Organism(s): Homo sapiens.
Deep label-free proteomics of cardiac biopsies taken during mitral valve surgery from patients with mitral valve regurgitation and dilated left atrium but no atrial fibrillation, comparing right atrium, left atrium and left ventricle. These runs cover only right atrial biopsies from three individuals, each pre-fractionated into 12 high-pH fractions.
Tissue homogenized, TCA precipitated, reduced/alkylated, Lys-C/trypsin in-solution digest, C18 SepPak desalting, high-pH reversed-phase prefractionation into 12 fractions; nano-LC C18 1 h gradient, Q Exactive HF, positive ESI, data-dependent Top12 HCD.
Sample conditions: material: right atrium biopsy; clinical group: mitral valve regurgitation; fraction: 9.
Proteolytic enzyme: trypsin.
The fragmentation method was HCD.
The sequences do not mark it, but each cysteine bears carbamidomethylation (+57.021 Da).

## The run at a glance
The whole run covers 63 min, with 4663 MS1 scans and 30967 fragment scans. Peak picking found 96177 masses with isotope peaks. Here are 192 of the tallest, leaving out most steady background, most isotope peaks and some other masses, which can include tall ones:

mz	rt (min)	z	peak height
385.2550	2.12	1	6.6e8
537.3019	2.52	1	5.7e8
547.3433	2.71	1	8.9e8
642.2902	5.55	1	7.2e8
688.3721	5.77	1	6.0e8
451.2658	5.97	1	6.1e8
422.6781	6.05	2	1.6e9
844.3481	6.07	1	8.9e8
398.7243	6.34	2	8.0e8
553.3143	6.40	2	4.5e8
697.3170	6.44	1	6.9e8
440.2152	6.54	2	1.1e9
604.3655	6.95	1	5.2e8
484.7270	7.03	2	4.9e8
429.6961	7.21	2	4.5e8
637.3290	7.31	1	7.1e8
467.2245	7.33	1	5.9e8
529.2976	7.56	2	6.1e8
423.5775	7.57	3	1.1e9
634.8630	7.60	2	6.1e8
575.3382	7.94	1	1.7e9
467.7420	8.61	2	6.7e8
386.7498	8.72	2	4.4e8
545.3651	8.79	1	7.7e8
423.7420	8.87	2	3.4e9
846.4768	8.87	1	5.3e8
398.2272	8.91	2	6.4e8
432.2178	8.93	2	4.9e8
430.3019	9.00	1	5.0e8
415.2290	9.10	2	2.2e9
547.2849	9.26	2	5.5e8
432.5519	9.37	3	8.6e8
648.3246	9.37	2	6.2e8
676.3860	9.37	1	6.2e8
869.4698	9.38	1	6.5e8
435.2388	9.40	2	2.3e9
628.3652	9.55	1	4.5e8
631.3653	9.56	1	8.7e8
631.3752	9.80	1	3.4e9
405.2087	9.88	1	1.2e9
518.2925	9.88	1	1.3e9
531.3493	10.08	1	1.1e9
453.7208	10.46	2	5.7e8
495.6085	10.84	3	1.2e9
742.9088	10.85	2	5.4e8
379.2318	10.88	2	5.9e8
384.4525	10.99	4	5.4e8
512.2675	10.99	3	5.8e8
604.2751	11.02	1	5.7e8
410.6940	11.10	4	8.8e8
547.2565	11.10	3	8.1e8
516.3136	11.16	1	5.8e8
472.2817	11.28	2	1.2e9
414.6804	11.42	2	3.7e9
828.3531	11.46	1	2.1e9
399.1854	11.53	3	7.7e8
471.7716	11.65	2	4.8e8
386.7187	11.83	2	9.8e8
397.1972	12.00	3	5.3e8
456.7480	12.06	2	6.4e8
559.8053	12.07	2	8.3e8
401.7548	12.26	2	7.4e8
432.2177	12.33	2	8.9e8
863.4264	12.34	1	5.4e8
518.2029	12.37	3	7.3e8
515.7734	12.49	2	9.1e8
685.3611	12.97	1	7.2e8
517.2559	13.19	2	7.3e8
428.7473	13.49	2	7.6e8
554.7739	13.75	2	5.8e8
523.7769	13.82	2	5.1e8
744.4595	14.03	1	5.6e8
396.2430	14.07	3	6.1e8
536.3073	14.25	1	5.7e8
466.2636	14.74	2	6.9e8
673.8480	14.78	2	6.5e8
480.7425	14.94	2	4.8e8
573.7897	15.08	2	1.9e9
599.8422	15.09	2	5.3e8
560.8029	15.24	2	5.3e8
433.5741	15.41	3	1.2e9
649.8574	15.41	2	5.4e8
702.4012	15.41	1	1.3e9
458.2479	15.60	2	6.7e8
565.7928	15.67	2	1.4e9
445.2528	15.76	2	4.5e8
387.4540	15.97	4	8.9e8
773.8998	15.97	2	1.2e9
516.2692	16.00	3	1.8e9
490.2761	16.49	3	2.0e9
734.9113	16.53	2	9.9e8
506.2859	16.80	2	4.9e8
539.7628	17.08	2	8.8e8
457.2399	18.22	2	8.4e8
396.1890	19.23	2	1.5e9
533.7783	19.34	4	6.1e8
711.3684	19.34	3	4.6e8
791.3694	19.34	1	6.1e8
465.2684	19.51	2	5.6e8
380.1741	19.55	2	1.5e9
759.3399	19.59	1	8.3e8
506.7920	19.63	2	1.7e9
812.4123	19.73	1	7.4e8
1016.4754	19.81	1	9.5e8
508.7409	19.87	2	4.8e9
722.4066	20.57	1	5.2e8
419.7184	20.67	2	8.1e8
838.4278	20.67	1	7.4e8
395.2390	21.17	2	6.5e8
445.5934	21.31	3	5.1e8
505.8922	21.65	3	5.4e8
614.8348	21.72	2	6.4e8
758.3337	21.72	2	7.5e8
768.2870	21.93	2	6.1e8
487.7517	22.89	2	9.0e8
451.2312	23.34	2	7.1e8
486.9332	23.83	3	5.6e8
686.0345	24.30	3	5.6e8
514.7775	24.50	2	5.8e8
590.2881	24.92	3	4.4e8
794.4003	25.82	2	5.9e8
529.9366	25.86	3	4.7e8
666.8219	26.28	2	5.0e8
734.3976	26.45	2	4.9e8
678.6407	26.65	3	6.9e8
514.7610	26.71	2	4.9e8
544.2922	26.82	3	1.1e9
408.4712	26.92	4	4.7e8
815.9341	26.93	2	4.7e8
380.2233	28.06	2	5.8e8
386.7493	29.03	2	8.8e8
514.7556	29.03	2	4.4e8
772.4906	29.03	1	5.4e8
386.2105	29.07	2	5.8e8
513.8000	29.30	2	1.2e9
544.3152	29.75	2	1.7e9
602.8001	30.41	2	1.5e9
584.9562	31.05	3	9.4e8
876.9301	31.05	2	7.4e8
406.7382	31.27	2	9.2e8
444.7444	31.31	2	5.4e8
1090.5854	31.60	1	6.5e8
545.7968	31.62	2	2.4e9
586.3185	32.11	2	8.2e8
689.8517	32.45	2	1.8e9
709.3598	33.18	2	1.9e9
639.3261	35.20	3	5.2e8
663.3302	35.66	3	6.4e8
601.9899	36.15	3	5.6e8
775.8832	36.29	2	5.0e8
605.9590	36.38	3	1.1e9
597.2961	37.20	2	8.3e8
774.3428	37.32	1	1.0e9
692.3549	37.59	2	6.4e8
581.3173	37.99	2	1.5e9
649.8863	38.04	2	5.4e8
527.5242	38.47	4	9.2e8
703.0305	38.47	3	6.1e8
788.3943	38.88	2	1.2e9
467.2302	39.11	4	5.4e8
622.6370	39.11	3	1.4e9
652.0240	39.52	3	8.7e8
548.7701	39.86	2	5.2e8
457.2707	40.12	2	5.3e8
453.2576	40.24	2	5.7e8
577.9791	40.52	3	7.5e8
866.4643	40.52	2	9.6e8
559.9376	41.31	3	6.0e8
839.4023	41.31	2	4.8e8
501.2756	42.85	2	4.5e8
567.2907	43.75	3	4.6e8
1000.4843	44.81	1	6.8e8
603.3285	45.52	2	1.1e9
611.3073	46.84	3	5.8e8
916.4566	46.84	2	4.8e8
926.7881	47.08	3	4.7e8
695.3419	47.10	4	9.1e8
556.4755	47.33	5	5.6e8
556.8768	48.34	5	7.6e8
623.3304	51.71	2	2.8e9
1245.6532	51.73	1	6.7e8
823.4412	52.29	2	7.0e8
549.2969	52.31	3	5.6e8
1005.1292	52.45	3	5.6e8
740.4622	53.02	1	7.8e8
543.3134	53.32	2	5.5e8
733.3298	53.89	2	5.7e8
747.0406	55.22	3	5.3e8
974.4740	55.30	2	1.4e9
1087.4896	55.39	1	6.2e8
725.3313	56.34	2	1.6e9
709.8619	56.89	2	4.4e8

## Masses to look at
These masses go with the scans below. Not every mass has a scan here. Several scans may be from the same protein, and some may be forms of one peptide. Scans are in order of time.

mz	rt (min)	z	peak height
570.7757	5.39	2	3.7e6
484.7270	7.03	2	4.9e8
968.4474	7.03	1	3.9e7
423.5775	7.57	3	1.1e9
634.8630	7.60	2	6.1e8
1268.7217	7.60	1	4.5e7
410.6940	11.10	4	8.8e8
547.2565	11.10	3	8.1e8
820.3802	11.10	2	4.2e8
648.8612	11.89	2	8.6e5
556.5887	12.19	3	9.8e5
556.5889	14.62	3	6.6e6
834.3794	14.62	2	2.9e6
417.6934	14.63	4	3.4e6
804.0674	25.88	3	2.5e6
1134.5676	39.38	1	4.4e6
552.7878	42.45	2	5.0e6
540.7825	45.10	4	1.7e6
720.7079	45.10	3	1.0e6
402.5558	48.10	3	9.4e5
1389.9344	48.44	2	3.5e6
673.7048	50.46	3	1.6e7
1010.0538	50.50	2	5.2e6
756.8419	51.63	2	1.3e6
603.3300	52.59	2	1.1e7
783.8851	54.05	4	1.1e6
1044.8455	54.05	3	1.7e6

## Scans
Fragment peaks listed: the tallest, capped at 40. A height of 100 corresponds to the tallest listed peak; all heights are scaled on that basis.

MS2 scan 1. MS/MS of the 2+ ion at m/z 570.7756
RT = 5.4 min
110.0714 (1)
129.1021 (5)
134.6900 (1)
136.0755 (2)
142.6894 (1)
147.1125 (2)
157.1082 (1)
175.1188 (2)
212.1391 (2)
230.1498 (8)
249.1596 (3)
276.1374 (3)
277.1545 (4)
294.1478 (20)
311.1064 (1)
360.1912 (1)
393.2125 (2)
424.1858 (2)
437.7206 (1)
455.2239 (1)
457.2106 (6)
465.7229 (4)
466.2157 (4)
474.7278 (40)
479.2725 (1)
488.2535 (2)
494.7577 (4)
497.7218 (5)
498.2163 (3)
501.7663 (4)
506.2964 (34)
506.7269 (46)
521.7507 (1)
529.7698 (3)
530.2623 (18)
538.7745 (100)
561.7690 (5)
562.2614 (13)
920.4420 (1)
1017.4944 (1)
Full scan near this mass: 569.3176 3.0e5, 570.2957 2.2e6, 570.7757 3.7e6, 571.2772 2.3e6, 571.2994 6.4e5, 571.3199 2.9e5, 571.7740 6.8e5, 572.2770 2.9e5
Assigned peaks: y1 at 147.1125, b8++ at 497.7218, y1-H2O at 129.1021, y8-CH4SO at 920.4420, precursor-CH4SO++ at 538.7745, precursor-H2O++ at 561.7690, precursor-NH3++ at 562.2614
Peptide call: RMMM(+15.99)QSGRK (very weak); alternatively RMM(+15.99)MQSGRK (very weak); alternatively RM(+15.99)MMQSGRK (very weak)
Same sequence; the site is what is uncertain.
Protein: ADP/ATP translocase 1 (SLC25A4, P12235) (or a close relative), if the peptide is right

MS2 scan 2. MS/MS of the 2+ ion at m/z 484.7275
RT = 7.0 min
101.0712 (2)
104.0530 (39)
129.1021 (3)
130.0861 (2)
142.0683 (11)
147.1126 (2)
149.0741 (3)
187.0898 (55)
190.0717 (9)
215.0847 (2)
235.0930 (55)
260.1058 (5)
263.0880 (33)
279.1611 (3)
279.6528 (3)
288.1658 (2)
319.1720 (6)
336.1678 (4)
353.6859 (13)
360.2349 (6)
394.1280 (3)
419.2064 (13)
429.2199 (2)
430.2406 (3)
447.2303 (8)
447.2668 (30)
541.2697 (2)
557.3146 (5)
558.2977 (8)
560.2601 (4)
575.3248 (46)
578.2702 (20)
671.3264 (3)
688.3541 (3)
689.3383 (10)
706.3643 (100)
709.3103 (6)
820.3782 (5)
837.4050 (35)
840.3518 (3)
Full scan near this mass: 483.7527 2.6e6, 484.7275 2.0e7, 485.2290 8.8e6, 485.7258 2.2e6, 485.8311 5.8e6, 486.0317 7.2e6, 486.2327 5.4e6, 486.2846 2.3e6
Assigned peaks: y1 at 147.1126, y3 at 360.2349, y4 at 447.2668, y5 at 575.3248, y5++ at 288.1658, y6 at 706.3643, y6++ at 353.6859, y7 at 837.4050, y7++ at 419.2064, b2 at 263.0880, b3 at 394.1280, y1-H2O at 129.1021, y1-NH3 at 130.0861, y4-NH3 at 430.2406, y5-H2O at 557.3146, y5-NH3 at 558.2977, y5-H2O++ at 279.1611, y5-NH3++ at 279.6528, y6-H2O at 688.3541, y6-NH3 at 689.3383, y7-NH3 at 820.3782, a2 at 235.0930, internal MQ at 260.1058, internal QSGR at 429.2199, immonium Q at 101.0712, immonium M at 104.0530
Peptide call: MMMQSGRK (very strong)
Protein: ADP/ATP translocase 1 (SLC25A4, P12235) (or a close relative)

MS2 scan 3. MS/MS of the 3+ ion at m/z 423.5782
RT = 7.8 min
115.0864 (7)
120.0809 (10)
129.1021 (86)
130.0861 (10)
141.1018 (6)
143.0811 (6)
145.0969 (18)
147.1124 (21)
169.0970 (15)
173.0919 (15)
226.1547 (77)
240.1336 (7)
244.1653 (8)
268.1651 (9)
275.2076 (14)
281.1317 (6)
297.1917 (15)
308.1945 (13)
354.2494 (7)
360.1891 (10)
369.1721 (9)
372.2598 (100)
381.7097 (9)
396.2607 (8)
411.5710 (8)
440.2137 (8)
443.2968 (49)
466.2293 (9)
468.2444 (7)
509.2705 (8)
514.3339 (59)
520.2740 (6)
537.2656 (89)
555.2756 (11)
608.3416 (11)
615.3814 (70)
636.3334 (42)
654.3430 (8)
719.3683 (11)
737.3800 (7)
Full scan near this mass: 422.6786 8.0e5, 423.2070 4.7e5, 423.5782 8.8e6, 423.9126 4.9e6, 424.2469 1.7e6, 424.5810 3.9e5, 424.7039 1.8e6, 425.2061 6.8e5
Assigned peaks: y1 at 147.1124, y2 at 275.2076, y3 at 372.2598, y4 at 443.2968, y5 at 514.3339, y6 at 615.3814, y6++ at 308.1945, b5 at 555.2756, b6 at 654.3430, y1-H2O at 129.1021, y1-NH3 at 130.0861, y3-H2O at 354.2494, b3-H2O at 369.1721, b4-H2O at 466.2293, b5-H2O at 537.2656, b6-H2O at 636.3334, b7-H2O at 737.3800, internal AA-CO at 115.0864, internal PA-CO at 141.1018, internal AA at 143.0811, internal TA-CO at 145.0969, internal PA at 169.0970, internal TA at 173.0919, internal KP at 226.1547, internal AAP at 240.1336, internal PAV at 268.1651, internal KPA at 297.1917, internal KPAV at 396.2607
Peptide call: EEKPAVTAAPKK (very strong)
Protein: Alpha-crystallin B chain (CRYAB, P02511)

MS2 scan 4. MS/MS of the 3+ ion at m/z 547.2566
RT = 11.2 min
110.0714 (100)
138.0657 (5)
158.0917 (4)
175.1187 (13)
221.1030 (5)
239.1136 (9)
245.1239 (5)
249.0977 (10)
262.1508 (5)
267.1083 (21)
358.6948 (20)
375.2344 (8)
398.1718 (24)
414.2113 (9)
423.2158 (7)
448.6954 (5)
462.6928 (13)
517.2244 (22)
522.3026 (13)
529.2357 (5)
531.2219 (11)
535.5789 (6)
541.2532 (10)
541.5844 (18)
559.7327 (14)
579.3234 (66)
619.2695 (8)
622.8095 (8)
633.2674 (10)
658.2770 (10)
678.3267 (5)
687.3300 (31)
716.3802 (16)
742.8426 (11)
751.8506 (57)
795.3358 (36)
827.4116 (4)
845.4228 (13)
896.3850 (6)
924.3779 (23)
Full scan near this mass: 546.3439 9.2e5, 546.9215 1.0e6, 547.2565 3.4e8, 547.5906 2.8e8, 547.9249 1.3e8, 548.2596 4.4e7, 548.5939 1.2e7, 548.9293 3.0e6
Assigned peaks: y1 at 175.1187, y2 at 262.1508, y3 at 375.2344, y4 at 522.3026, y5 at 579.3234, y6 at 716.3802, y6++ at 358.6948, y7 at 845.4228, y7++ at 423.2158, y10++ at 622.8095, y11++ at 687.3300, y12++ at 751.8506, b2 at 267.1083, b6 at 795.3358, b6++ at 398.1718, b7 at 924.3779, b7++ at 462.6928, b8++ at 531.2219, b9++ at 559.7327, b10++ at 633.2674, y1-NH3 at 158.0917, y2-NH3 at 245.1239, y7-H2O at 827.4116, y7-H2O++ at 414.2113, y11-H2O++ at 678.3267, y12-H2O++ at 742.8426, b2-H2O at 249.0977, a2 at 239.1136, a7 at 896.3850, precursor-H2O+++ at 541.2532, precursor-NH3+++ at 541.5844, internal ERQD at 529.2357, immonium H at 110.0714
Peptide call: HEERQDEHGFISR (very strong)
Protein: Alpha-crystallin B chain (CRYAB, P02511)

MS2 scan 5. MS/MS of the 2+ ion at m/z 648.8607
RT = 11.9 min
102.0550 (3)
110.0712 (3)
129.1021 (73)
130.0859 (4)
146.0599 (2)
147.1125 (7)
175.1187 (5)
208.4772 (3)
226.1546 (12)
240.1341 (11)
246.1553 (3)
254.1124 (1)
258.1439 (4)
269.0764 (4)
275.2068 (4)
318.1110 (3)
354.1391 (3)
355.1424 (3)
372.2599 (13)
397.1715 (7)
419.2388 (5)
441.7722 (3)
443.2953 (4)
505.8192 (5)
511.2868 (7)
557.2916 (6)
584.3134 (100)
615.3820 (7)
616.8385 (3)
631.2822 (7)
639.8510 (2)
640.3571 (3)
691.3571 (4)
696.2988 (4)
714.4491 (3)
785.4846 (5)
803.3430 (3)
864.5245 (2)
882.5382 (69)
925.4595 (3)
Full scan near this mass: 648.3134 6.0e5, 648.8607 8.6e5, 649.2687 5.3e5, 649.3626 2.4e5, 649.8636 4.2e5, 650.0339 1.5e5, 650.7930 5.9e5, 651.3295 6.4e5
Against scan 3, this peptide measures about 27.99 Da heavier. The peaks in common include that scan's y1, y2, y3, y4 and y6.
Assigned peaks: y1 at 147.1125, y2 at 275.2068, y3 at 372.2599, y4 at 443.2953, y6 at 615.3820, y7 at 714.4491, y8 at 785.4846, y9 at 882.5382, y9++ at 441.7722, y10++ at 505.8192, b9 at 925.4595, y1-H2O at 129.1021, y1-NH3 at 130.0859, y9-H2O at 864.5245, b2-H2O at 269.0764, b3-H2O at 397.1715, precursor-H2O++ at 639.8510, internal AAP at 240.1341, internal PAVTAA at 511.2868, immonium E at 102.0550, precursor-H2O++ iso1 at 640.3571
Peptide call: (+27.99)-EEKPAVTAAPKK (moderate)
Protein: Alpha-crystallin B chain (CRYAB, P02511), if the peptide is right

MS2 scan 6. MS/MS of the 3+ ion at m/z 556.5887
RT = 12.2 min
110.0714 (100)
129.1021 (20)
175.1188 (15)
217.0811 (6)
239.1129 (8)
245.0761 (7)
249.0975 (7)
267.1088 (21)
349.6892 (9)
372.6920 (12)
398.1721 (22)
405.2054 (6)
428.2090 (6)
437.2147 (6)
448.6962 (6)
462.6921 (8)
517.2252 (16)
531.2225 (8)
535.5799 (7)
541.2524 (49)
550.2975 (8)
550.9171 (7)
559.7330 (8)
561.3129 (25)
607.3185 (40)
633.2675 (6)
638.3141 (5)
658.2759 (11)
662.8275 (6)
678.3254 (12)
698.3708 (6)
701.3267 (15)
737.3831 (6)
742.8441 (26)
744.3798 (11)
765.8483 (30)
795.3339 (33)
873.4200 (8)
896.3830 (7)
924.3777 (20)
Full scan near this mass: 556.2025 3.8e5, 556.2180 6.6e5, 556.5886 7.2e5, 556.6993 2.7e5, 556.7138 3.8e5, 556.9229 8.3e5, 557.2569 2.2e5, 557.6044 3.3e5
Compared with scan 4, the neutral mass is about 28.00 Da heavier. The peaks in common include scan 4's b6, b6++, b7, b7++, b8++, b9++, b10++ and y1. Moved by the same mass, divided by the ion's charge: that scan's y4 to 550.2975, y5 to 607.3185, y6 to 744.3798, y6++ to 372.6920, y7 to 873.4200.
Assigned peaks: y1 at 175.1188, y4 at 550.2975, y5 at 607.3185, y6 at 744.3798, y6++ at 372.6920, y7 at 873.4200, y7++ at 437.2147, y11++ at 701.3267, y12++ at 765.8483, b2 at 267.1088, b6 at 795.3339, b6++ at 398.1721, b7 at 924.3777, b7++ at 462.6921, b8++ at 531.2225, b9++ at 559.7330, b10++ at 633.2675, y7-H2O++ at 428.2090, b2-H2O at 249.0975, a2 at 239.1129, a7 at 896.3830, precursor-NH3+++ at 550.9171, internal DE-CO at 217.0811, internal DE at 245.0761, immonium H at 110.0714
Peptide call: HEERQDEHGFIS(+27.99)R (strong)
Protein: Alpha-crystallin B chain (CRYAB, P02511)

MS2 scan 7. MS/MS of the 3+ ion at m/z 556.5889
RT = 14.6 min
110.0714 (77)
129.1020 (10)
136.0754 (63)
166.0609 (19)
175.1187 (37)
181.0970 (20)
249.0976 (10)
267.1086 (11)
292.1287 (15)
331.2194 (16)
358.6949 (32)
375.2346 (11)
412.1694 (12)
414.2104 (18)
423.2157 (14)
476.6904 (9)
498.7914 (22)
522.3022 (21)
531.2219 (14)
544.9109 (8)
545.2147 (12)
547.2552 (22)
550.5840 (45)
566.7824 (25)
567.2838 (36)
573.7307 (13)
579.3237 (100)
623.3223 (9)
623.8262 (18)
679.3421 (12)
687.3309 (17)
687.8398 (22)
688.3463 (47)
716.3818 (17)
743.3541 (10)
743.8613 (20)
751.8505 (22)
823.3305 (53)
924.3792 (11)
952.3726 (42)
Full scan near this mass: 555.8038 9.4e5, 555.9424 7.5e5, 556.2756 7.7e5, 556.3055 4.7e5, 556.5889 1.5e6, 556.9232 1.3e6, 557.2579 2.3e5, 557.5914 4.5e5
Compared with scan 4, this peptide measures about 28.00 Da heavier. The peaks in common include that scan's y3, y4, y5, y6, y6++, y7++, y11++ and y12++. Moved by the same mass, divided by the ion's charge: scan 4's b6 to 823.3305, b6++ to 412.1694, b7 to 952.3726, b7++ to 476.6904, b8++ to 545.2147.
Assigned peaks: y1 at 175.1187, y3 at 375.2346, y4 at 522.3022, y5 at 579.3237, y6 at 716.3818, y6++ at 358.6949, y7++ at 423.2157, y11++ at 687.3309, y12++ at 751.8505, b1 at 166.0609, b6 at 823.3305, b6++ at 412.1694, b7 at 952.3726, b7++ at 476.6904, b8++ at 545.2147, b9++ at 573.7307, y7-H2O++ at 414.2104, a2 at 267.1086, a7 at 924.3792, precursor-H2O+++ at 550.5840, immonium H at 110.0714
Peptide call: (+27.99)-HEERQDEHGFISR (strong)
Protein: Alpha-crystallin B chain (CRYAB, P02511)

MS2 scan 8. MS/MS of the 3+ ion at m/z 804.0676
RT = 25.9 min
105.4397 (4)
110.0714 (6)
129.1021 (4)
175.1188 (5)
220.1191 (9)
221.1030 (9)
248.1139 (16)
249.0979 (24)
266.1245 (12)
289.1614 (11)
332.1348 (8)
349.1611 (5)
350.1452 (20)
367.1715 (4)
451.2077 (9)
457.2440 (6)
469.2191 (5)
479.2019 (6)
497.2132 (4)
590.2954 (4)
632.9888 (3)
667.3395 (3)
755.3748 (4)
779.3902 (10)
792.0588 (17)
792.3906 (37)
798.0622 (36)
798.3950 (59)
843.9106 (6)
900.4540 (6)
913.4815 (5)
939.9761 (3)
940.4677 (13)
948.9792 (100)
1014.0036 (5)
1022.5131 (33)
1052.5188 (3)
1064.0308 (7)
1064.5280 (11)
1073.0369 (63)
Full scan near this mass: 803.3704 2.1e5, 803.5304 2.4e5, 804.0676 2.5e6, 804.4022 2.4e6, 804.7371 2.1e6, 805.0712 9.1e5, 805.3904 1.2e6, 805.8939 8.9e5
Assigned peaks: y1 at 175.1188, y2 at 289.1614, y7 at 913.4815, y7++ at 457.2440, y9++ at 590.2954, y12++ at 779.3902, y13++ at 843.9106, y14++ at 900.4540, y15++ at 948.9792, y16++ at 1022.5131, y17++ at 1073.0369, b2 at 266.1245, b3 at 367.1715, y15-H2O++ at 939.9761, y16-NH3++ at 1014.0036, y17-H2O++ at 1064.0308, y17-NH3++ at 1064.5280, b2-H2O at 248.1139, b2-NH3 at 249.0979, b3-H2O at 349.1611, b3-NH3 at 350.1452, b4-NH3 at 497.2132, b17-H2O++ at 1052.5188, precursor-H2O+++ at 798.0622, precursor-NH3+++ at 798.3950, immonium H at 110.0714
Peptide call: QHTFPLESYKHEPERLENR (very strong)
Protein: 5'-AMP-activated protein kinase subunit gamma-2 (PRKAG2, Q9UGJ0)

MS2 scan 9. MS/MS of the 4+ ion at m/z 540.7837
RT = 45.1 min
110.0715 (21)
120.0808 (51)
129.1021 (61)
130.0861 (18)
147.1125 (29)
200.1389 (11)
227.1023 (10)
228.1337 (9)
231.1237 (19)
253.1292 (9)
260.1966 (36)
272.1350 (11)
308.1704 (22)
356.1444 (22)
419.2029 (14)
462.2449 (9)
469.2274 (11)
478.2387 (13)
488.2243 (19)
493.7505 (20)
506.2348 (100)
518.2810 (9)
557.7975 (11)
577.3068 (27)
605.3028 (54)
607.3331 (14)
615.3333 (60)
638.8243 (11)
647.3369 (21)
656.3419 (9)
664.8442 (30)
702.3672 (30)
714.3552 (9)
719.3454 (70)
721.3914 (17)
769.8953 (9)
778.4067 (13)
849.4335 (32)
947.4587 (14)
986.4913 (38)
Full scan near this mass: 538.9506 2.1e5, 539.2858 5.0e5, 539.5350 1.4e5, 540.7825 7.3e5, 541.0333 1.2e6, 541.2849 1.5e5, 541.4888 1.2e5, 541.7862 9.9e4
Assigned peaks: y1 at 147.1125, y2 at 260.1966, y4 at 518.2810, y5 at 615.3333, y5++ at 308.1704, y6 at 702.3672, y7 at 849.4335, y8 at 986.4913, y8++ at 493.7505, y9++ at 557.7975, y10++ at 607.3331, y11++ at 664.8442, y12++ at 721.3914, y13++ at 778.4067, b2 at 272.1350, b3 at 419.2029, b4 at 506.2348, b5 at 605.3028, b6 at 719.3454, b8 at 947.4587, b11++ at 656.3419, y1-H2O at 129.1021, y1-NH3 at 130.0861, y13-NH3++ at 769.8953, b4-H2O at 488.2243, b11-H2O++ at 647.3369, a4 at 478.2387, a5 at 577.3068, internal NL-CO at 200.1389, internal PE at 227.1023, internal NL at 228.1337, internal PEE at 356.1444, internal PEEL at 469.2274, immonium H at 110.0715, immonium F at 120.0808
Peptide call: DRFSVNLDVKHFSPEELK (very strong)
Protein: Alpha-crystallin B chain (CRYAB, P02511)

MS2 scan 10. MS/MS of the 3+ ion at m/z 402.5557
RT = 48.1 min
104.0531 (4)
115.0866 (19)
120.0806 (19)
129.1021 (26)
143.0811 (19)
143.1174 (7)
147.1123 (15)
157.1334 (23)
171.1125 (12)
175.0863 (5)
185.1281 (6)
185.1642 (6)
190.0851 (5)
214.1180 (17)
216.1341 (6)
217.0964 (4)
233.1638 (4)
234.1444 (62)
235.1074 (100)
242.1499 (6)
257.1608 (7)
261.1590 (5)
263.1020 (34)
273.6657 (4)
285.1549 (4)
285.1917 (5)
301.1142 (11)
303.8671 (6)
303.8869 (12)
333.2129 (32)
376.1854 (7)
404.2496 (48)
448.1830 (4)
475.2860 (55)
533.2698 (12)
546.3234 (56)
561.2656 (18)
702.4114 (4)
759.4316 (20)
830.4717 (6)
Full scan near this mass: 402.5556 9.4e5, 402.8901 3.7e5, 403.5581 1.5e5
Assigned peaks: y1 at 147.1123, y2 at 234.1444, y3 at 333.2129, y4 at 404.2496, y5 at 475.2860, y6 at 546.3234, y6++ at 273.6657, y8 at 702.4114, y9 at 759.4316, y10 at 830.4717, b2 at 263.1020, b3 at 376.1854, b6 at 561.2656, y1-H2O at 129.1021, y2-H2O at 216.1341, a2 at 235.1074, a6 at 533.2698, internal AA-CO at 115.0866, internal AA at 143.0811, internal VA-CO at 143.1174, internal LA-CO at 157.1334, internal VA at 171.1125, internal LA at 185.1281, internal GGV at 214.1180, internal FL-CO at 233.1638, internal LAG at 242.1499, internal FL at 261.1590, internal AGGV at 285.1549, immonium F at 120.0806
Peptide call: DFLAGGVAAAVSK (very strong)
Protein: ADP/ATP translocase 1 (SLC25A4, P12235)

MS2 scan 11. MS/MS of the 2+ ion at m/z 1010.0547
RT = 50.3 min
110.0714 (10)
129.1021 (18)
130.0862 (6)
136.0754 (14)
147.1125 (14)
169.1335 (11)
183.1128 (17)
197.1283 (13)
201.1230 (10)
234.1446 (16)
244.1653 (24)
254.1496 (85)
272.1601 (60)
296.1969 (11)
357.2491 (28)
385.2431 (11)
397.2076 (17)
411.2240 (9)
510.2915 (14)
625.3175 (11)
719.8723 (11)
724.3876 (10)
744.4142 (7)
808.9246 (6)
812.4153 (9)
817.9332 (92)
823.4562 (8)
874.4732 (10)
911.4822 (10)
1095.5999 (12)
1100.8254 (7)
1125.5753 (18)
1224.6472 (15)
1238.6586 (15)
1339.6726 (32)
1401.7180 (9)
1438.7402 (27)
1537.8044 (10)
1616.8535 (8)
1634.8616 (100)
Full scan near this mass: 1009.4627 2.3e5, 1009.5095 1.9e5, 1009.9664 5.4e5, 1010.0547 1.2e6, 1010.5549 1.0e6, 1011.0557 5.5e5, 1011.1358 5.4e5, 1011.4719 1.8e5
Assigned peaks: y1 at 147.1125, y2 at 234.1446, y3 at 397.2076, y4 at 510.2915, y5 at 625.3175, y6 at 724.3876, y7 at 823.4562, y10 at 1095.5999, y11 at 1224.6472, y12 at 1339.6726, y13 at 1438.7402, y13++ at 719.8723, y14 at 1537.8044, y15 at 1634.8616, y15++ at 817.9332, y16++ at 874.4732, b2 at 201.1230, b3 at 272.1601, b4 at 385.2431, y1-H2O at 129.1021, y1-NH3 at 130.0862, y15-H2O at 1616.8535, y15-H2O++ at 808.9246, b2-H2O at 183.1128, b3-H2O at 254.1496, a3 at 244.1653, a4 at 357.2491, internal PV-CO at 169.1335, internal PV at 197.1283, internal PVV at 296.1969, internal PVVD at 411.2240, immonium Y at 136.0754
Peptide call: ISALPVVDESGKVVDIYSK (very strong)
Protein: 5'-AMP-activated protein kinase subunit gamma-2 (PRKAG2, Q9UGJ0)

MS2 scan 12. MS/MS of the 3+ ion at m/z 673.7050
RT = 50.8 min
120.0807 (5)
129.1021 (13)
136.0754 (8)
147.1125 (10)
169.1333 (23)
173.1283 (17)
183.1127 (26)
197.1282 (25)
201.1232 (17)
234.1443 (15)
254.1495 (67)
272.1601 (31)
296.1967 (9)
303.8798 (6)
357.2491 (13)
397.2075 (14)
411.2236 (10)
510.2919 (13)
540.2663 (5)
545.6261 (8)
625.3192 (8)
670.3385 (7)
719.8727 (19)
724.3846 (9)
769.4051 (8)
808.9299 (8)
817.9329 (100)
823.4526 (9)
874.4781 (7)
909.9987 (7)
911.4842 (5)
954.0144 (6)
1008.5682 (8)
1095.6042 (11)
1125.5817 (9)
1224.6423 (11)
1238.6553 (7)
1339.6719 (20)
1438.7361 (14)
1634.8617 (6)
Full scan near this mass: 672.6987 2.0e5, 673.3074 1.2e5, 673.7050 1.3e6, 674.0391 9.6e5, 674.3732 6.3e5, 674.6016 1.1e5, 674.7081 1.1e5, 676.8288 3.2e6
The same neutral mass as scan 11, in a different charge state and at about the same time. Shared peaks include that scan's y10, y11, y12, y13, y13++, y15, y15++ and y16++.
Assigned peaks: y1 at 147.1125, y2 at 234.1443, y3 at 397.2075, y4 at 510.2919, y5 at 625.3192, y6 at 724.3846, y7 at 823.4526, y9 at 1008.5682, y10 at 1095.6042, y11 at 1224.6423, y12 at 1339.6719, y12++ at 670.3385, y13 at 1438.7361, y13++ at 719.8727, y14++ at 769.4051, y15 at 1634.8617, y15++ at 817.9329, y16++ at 874.4781, y17++ at 909.9987, b2 at 201.1232, b3 at 272.1601, y1-H2O at 129.1021, y15-H2O++ at 808.9299, b2-H2O at 183.1127, b3-H2O at 254.1495, a2 at 173.1283, internal PV-CO at 169.1333, internal PV at 197.1282, internal PVV at 296.1967, internal PVVD at 411.2236, internal PVVDE at 540.2663, immonium Y at 136.0754
Peptide call: ISALPVVDESGKVVDIYSK (very strong)
Protein: 5'-AMP-activated protein kinase subunit gamma-2 (PRKAG2, Q9UGJ0)

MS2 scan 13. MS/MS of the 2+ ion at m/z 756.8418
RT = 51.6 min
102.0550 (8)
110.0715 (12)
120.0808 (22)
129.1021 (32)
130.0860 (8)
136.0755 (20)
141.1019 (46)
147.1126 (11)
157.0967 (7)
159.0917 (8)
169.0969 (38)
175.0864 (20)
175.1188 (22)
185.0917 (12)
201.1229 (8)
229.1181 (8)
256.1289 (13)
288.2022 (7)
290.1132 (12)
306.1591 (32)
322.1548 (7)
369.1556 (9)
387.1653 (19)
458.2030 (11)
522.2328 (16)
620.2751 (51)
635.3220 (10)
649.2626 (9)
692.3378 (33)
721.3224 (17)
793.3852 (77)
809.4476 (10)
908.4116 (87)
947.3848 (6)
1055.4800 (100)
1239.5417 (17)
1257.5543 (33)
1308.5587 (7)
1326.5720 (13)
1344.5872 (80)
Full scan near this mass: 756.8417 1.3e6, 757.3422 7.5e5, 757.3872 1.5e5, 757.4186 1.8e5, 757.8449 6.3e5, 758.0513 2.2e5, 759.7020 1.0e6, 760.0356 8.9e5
Assigned peaks: y1 at 175.1188, y2 at 306.1591, y4 at 522.2328, y5 at 635.3220, y6 at 692.3378, y7 at 793.3852, y8 at 908.4116, y9 at 1055.4800, y10 at 1257.5543, y11 at 1344.5872, y12++ at 721.3224, b2 at 169.0969, b3 at 256.1289, b4 at 458.2030, y10-H2O at 1239.5417, y10-H2O++ at 620.2751, y11-H2O at 1326.5720, a2 at 141.1019, internal PS-CO at 157.0967, internal PS at 185.0917, internal LS at 201.1229, internal SW(+15.99) at 290.1132, internal PSW(+15.99)-H2O at 369.1556, internal PSW(+15.99) at 387.1653, internal PSW(+15.99)FD at 649.2626, immonium E at 102.0550, immonium F at 120.0808, immonium W at 159.0917
Peptide call: APSW(+15.99)FDTGLSEMR (strong)
Protein: Alpha-crystallin B chain (CRYAB, P02511)

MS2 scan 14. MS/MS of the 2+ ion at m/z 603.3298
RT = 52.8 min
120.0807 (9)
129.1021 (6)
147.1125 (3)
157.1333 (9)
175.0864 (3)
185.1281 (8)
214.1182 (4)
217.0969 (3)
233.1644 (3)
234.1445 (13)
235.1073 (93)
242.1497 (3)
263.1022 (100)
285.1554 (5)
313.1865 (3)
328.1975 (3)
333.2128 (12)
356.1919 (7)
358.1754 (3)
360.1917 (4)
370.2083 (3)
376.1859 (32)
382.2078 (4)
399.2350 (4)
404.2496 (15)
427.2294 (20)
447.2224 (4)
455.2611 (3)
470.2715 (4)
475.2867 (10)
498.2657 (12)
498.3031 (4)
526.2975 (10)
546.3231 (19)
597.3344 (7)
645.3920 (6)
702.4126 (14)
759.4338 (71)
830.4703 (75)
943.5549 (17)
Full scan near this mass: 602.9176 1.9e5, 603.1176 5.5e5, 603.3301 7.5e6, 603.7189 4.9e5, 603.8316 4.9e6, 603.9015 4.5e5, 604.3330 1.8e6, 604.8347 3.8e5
Same neutral mass as scan 10, in a different charge state, but 5 min later. Recurring here: that scan's y2, y3, y4, y5, y6, y8, y9 and y10.
Assigned peaks: y1 at 147.1125, y2 at 234.1445, y3 at 333.2128, y4 at 404.2496, y5 at 475.2867, y6 at 546.3231, y7 at 645.3920, y8 at 702.4126, y9 at 759.4338, y10 at 830.4703, y11 at 943.5549, b2 at 263.1022, b3 at 376.1859, b4 at 447.2224, y1-H2O at 129.1021, b3-H2O at 358.1754, a2 at 235.1073, internal LA-CO at 157.1333, internal LA at 185.1281, internal GGV at 214.1182, internal LAG at 242.1497, internal AGGV at 285.1554, internal VAAA at 313.1865, immonium F at 120.0807
Peptide call: DFLAGGVAAAVSK (very strong)
Protein: ADP/ATP translocase 1 (SLC25A4, P12235)

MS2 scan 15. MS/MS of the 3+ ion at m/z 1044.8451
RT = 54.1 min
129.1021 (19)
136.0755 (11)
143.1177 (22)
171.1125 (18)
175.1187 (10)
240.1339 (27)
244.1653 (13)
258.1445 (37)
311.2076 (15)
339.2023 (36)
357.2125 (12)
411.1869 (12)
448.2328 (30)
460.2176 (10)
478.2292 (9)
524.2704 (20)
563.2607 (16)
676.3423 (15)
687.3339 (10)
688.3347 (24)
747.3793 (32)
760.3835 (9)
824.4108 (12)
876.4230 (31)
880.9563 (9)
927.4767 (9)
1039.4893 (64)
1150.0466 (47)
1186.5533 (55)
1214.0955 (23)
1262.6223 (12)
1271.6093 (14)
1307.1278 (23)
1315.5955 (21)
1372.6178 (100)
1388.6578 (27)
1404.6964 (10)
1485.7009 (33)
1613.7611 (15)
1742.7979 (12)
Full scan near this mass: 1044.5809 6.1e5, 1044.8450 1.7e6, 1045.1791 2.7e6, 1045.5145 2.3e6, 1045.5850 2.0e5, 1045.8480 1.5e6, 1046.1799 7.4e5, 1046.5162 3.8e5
Assigned peaks: y1 at 175.1187, y3 at 448.2328, y4 at 563.2607, y5 at 676.3423, y6 at 747.3793, y7 at 876.4230, y8 at 1039.4893, y9 at 1186.5533, y10 at 1315.5955, y11 at 1372.6178, y12 at 1485.7009, y13 at 1613.7611, y14 at 1742.7979, y19++ at 1150.0466, y20++ at 1214.0955, y21++ at 1271.6093, y22++ at 1307.1278, y23++ at 1388.6578, b2 at 171.1125, b3 at 258.1445, b4 at 357.2125, b12 at 1262.6223, b14++ at 760.3835, b15++ at 824.4108, b16++ at 880.9563, b3-H2O at 240.1339, b4-H2O at 339.2023, b7-H2O at 688.3347, a2 at 143.1177, internal YADK at 478.2292, immonium Y at 136.0755
Peptide call: GLSVYADKPETTKEQLGEFYEALDCLR (very strong)
Protein: Alpha-1-acid glycoprotein 1 (ORM1, P02763)

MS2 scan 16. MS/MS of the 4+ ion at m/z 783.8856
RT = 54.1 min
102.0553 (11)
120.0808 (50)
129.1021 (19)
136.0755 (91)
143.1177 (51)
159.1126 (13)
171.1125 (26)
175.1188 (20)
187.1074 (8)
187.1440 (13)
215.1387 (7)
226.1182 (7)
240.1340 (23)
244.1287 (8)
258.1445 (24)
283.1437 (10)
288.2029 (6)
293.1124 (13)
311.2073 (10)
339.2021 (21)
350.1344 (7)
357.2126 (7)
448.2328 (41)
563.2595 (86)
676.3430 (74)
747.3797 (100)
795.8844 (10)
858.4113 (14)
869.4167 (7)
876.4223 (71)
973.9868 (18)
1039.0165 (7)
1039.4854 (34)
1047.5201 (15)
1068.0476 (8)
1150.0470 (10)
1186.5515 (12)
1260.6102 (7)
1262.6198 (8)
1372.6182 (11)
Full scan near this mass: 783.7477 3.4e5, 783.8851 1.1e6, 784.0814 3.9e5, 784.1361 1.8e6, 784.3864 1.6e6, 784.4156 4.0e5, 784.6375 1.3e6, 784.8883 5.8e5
The same neutral mass as scan 15, in a different charge state and at about the same time. Recurring here: scan 15's y4, y5, y6, y7, y8, y9, y11 and y19++.
Assigned peaks: y1 at 175.1188, y2 at 288.2029, y3 at 448.2328, y4 at 563.2595, y5 at 676.3430, y6 at 747.3797, y7 at 876.4223, y8 at 1039.4854, y9 at 1186.5515, y11 at 1372.6182, y19++ at 1150.0470, b2 at 171.1125, b3 at 258.1445, b4 at 357.2126, b12 at 1262.6198, b18++ at 973.9868, b19++ at 1047.5201, y7-H2O at 858.4113, b3-H2O at 240.1340, b4-H2O at 339.2021, b19-NH3++ at 1039.0165, a2 at 143.1177, internal SV-CO at 159.1126, internal SV at 187.1074, internal DK at 244.1287, internal YE at 293.1124, internal YAD at 350.1344, immonium E at 102.0553, immonium F at 120.0808, immonium Y at 136.0755
Peptide call: GLSVYADKPETTKEQLGEFYEALDCLR (very strong)
Protein: Alpha-1-acid glycoprotein 1 (ORM1, P02763)

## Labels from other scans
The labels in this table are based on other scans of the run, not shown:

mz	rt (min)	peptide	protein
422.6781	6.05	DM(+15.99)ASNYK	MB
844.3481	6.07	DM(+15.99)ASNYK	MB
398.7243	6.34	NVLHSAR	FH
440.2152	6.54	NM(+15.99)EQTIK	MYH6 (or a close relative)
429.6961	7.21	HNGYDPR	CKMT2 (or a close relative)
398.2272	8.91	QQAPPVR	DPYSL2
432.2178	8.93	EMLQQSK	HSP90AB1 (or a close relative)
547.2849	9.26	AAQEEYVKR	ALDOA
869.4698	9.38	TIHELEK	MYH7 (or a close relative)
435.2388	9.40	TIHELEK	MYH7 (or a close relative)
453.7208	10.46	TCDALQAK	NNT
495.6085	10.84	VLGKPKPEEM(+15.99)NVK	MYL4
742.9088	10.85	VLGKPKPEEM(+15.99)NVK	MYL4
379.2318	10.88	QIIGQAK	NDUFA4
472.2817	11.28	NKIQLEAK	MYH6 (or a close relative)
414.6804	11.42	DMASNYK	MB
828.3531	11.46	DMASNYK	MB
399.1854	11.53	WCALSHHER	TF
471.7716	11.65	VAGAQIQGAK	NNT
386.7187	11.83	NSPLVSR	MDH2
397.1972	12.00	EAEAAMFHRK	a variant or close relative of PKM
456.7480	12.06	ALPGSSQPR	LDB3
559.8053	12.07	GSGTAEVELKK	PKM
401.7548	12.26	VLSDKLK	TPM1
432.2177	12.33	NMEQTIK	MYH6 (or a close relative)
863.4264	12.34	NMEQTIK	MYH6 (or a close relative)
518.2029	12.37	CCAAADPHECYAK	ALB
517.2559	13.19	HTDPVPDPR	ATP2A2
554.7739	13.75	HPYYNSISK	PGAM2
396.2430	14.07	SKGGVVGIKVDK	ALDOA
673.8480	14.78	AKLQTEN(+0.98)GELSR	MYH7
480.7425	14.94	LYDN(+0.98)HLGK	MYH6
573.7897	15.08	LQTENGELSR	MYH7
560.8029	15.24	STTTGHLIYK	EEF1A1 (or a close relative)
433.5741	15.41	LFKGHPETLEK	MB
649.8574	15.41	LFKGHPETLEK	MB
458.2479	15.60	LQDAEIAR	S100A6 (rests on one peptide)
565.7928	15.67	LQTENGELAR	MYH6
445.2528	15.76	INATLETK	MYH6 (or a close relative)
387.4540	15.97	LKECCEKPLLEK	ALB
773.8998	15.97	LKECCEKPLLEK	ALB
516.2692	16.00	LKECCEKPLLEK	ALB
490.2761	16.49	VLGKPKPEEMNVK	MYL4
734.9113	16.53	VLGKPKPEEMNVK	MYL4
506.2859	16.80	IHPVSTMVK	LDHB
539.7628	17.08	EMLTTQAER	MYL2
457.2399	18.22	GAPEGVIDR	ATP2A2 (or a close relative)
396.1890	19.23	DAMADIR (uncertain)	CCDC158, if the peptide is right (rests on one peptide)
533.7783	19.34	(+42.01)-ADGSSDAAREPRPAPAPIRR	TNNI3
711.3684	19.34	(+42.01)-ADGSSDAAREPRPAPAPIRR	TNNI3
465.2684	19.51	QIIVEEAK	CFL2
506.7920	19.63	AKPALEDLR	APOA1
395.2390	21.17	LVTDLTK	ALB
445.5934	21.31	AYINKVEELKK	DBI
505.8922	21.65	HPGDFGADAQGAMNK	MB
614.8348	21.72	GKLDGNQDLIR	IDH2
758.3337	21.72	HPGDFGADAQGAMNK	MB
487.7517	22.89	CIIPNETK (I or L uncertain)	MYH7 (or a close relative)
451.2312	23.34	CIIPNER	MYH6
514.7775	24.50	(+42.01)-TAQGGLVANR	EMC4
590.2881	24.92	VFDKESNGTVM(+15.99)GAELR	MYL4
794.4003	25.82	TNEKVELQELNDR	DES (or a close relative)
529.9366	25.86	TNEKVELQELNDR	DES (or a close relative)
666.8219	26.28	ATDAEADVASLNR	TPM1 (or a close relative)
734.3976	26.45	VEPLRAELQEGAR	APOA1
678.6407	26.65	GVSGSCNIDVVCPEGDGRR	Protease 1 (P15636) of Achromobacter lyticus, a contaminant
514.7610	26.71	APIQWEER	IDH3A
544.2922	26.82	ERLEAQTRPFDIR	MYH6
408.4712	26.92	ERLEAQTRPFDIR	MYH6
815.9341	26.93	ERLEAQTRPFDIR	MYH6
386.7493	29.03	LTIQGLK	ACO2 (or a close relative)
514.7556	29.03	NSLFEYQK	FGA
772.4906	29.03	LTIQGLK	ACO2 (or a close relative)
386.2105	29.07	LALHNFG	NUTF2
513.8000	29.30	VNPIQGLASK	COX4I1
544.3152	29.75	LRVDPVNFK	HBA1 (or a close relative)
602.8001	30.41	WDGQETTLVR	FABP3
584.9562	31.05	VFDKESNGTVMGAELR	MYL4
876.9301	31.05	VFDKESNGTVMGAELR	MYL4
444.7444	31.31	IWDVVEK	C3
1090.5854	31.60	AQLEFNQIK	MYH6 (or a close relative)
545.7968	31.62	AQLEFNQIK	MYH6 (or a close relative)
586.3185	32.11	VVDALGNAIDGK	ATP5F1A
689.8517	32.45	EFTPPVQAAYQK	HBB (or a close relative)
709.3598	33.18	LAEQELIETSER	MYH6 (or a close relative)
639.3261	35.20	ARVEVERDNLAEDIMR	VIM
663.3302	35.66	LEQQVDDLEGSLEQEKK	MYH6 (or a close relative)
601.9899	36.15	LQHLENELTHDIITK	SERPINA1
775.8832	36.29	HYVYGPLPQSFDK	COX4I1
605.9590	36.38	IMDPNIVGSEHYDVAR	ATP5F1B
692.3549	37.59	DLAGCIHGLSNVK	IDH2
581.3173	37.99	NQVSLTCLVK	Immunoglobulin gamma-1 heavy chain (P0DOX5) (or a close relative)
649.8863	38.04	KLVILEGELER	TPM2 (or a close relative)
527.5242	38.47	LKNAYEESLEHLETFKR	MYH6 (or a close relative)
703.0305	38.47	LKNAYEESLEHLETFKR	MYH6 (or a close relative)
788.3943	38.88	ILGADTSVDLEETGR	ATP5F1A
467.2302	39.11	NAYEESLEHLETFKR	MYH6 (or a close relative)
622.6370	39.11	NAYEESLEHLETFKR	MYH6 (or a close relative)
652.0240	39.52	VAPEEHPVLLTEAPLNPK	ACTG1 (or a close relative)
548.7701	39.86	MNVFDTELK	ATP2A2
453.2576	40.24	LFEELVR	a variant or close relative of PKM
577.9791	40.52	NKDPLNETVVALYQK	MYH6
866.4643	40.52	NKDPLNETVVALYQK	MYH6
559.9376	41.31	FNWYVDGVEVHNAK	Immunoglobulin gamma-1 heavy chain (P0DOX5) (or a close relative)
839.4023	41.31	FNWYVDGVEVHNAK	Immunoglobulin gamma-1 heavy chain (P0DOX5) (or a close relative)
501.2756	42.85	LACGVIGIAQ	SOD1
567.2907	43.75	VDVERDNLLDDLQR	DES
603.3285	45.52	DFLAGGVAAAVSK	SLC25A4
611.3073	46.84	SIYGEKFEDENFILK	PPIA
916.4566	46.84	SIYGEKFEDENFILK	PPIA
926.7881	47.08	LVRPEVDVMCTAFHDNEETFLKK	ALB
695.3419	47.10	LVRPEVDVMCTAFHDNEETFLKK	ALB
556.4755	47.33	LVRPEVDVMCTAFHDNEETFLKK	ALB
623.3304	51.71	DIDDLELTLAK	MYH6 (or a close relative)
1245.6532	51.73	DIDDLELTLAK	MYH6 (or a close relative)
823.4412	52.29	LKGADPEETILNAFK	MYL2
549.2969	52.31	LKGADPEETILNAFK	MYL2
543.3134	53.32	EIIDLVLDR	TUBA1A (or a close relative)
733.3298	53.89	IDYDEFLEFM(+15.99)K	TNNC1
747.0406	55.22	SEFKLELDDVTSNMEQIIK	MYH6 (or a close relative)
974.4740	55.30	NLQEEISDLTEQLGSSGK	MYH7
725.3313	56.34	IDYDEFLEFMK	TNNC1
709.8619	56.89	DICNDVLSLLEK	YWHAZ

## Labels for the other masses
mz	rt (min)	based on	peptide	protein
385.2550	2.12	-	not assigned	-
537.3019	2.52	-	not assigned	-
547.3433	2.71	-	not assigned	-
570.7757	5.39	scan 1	RMMM(+15.99)QSGRK (only a guess)	SLC25A4 (or a close relative), if the peptide is right
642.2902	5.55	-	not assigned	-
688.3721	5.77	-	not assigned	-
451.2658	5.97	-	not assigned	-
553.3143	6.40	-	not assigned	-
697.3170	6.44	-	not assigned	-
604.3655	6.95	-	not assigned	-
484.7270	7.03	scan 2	MMMQSGRK	SLC25A4 (or a close relative)
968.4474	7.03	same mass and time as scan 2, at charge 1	MMMQSGRK	SLC25A4 (or a close relative)
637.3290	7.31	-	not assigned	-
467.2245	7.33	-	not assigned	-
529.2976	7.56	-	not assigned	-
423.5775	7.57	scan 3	EEKPAVTAAPKK	CRYAB
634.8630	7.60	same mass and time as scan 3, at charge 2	EEKPAVTAAPKK	CRYAB
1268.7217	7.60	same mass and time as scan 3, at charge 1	EEKPAVTAAPKK	CRYAB
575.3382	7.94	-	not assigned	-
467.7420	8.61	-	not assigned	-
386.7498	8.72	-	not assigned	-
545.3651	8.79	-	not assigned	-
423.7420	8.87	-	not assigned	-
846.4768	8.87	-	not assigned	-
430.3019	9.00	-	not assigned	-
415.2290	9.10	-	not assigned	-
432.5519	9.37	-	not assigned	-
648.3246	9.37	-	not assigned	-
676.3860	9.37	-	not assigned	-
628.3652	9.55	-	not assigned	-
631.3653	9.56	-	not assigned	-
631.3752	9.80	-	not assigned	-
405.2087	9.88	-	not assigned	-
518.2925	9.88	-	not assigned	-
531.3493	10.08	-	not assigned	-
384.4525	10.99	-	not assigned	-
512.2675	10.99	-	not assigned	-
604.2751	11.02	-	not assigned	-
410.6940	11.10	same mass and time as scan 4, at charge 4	HEERQDEHGFISR	CRYAB
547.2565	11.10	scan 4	HEERQDEHGFISR	CRYAB
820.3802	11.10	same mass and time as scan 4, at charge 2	HEERQDEHGFISR	CRYAB
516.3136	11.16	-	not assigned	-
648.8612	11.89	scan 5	(+27.99)-EEKPAVTAAPKK (uncertain)	CRYAB, if the peptide is right
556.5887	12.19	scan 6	HEERQDEHGFIS(+27.99)R	CRYAB
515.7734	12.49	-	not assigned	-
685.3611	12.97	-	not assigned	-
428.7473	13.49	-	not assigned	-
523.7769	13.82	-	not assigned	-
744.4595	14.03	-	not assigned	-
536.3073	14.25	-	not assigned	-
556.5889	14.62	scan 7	(+27.99)-HEERQDEHGFISR	CRYAB
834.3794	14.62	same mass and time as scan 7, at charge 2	(+27.99)-HEERQDEHGFISR	CRYAB
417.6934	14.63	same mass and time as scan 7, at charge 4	(+27.99)-HEERQDEHGFISR	CRYAB
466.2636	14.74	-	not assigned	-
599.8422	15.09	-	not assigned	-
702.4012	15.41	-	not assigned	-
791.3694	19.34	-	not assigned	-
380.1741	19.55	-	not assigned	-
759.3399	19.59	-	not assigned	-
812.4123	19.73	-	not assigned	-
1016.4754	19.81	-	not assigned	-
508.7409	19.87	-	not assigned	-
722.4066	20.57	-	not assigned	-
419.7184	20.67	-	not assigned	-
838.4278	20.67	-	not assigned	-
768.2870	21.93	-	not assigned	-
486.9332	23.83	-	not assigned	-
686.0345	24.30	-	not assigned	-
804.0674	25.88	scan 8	QHTFPLESYKHEPERLENR	PRKAG2
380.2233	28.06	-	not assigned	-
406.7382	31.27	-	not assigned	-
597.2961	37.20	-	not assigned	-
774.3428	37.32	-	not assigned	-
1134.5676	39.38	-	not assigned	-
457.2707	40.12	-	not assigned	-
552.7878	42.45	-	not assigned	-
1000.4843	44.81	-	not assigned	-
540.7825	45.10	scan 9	DRFSVNLDVKHFSPEELK	CRYAB
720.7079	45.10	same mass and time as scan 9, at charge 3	DRFSVNLDVKHFSPEELK	CRYAB
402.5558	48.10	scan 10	DFLAGGVAAAVSK	SLC25A4
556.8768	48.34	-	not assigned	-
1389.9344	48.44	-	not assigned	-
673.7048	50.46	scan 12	ISALPVVDESGKVVDIYSK	PRKAG2
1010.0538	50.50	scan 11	ISALPVVDESGKVVDIYSK	PRKAG2
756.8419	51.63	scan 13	APSW(+15.99)FDTGLSEMR	CRYAB
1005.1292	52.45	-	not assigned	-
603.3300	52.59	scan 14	DFLAGGVAAAVSK	SLC25A4
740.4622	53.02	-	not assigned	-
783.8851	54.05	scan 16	GLSVYADKPETTKEQLGEFYEALDCLR	ORM1
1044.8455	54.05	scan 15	GLSVYADKPETTKEQLGEFYEALDCLR	ORM1
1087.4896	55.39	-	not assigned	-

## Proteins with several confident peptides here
- Scans 2, 10 and 14: 2 peptides of ADP/ATP translocase 1 (SLC25A4, P12235). These scans cover residues 11-23 and 238-245 of its 298 residues. 1 of the peptides could also come from a close relative. Scan 1 may belong here too.
- Scans 3, 4, 6, 7, 9 and 13: 4 peptides of Alpha-crystallin B chain (CRYAB, P02511). These scans cover residues 57-69, 73-90, 104-116 and 164-175 of its 175 residues. Scan 5 may belong here too.
- Scans 8, 11 and 12: 2 peptides of 5'-AMP-activated protein kinase subunit gamma-2 (PRKAG2, Q9UGJ0). These scans cover residues 172-190 and 457-475 of its 569 residues.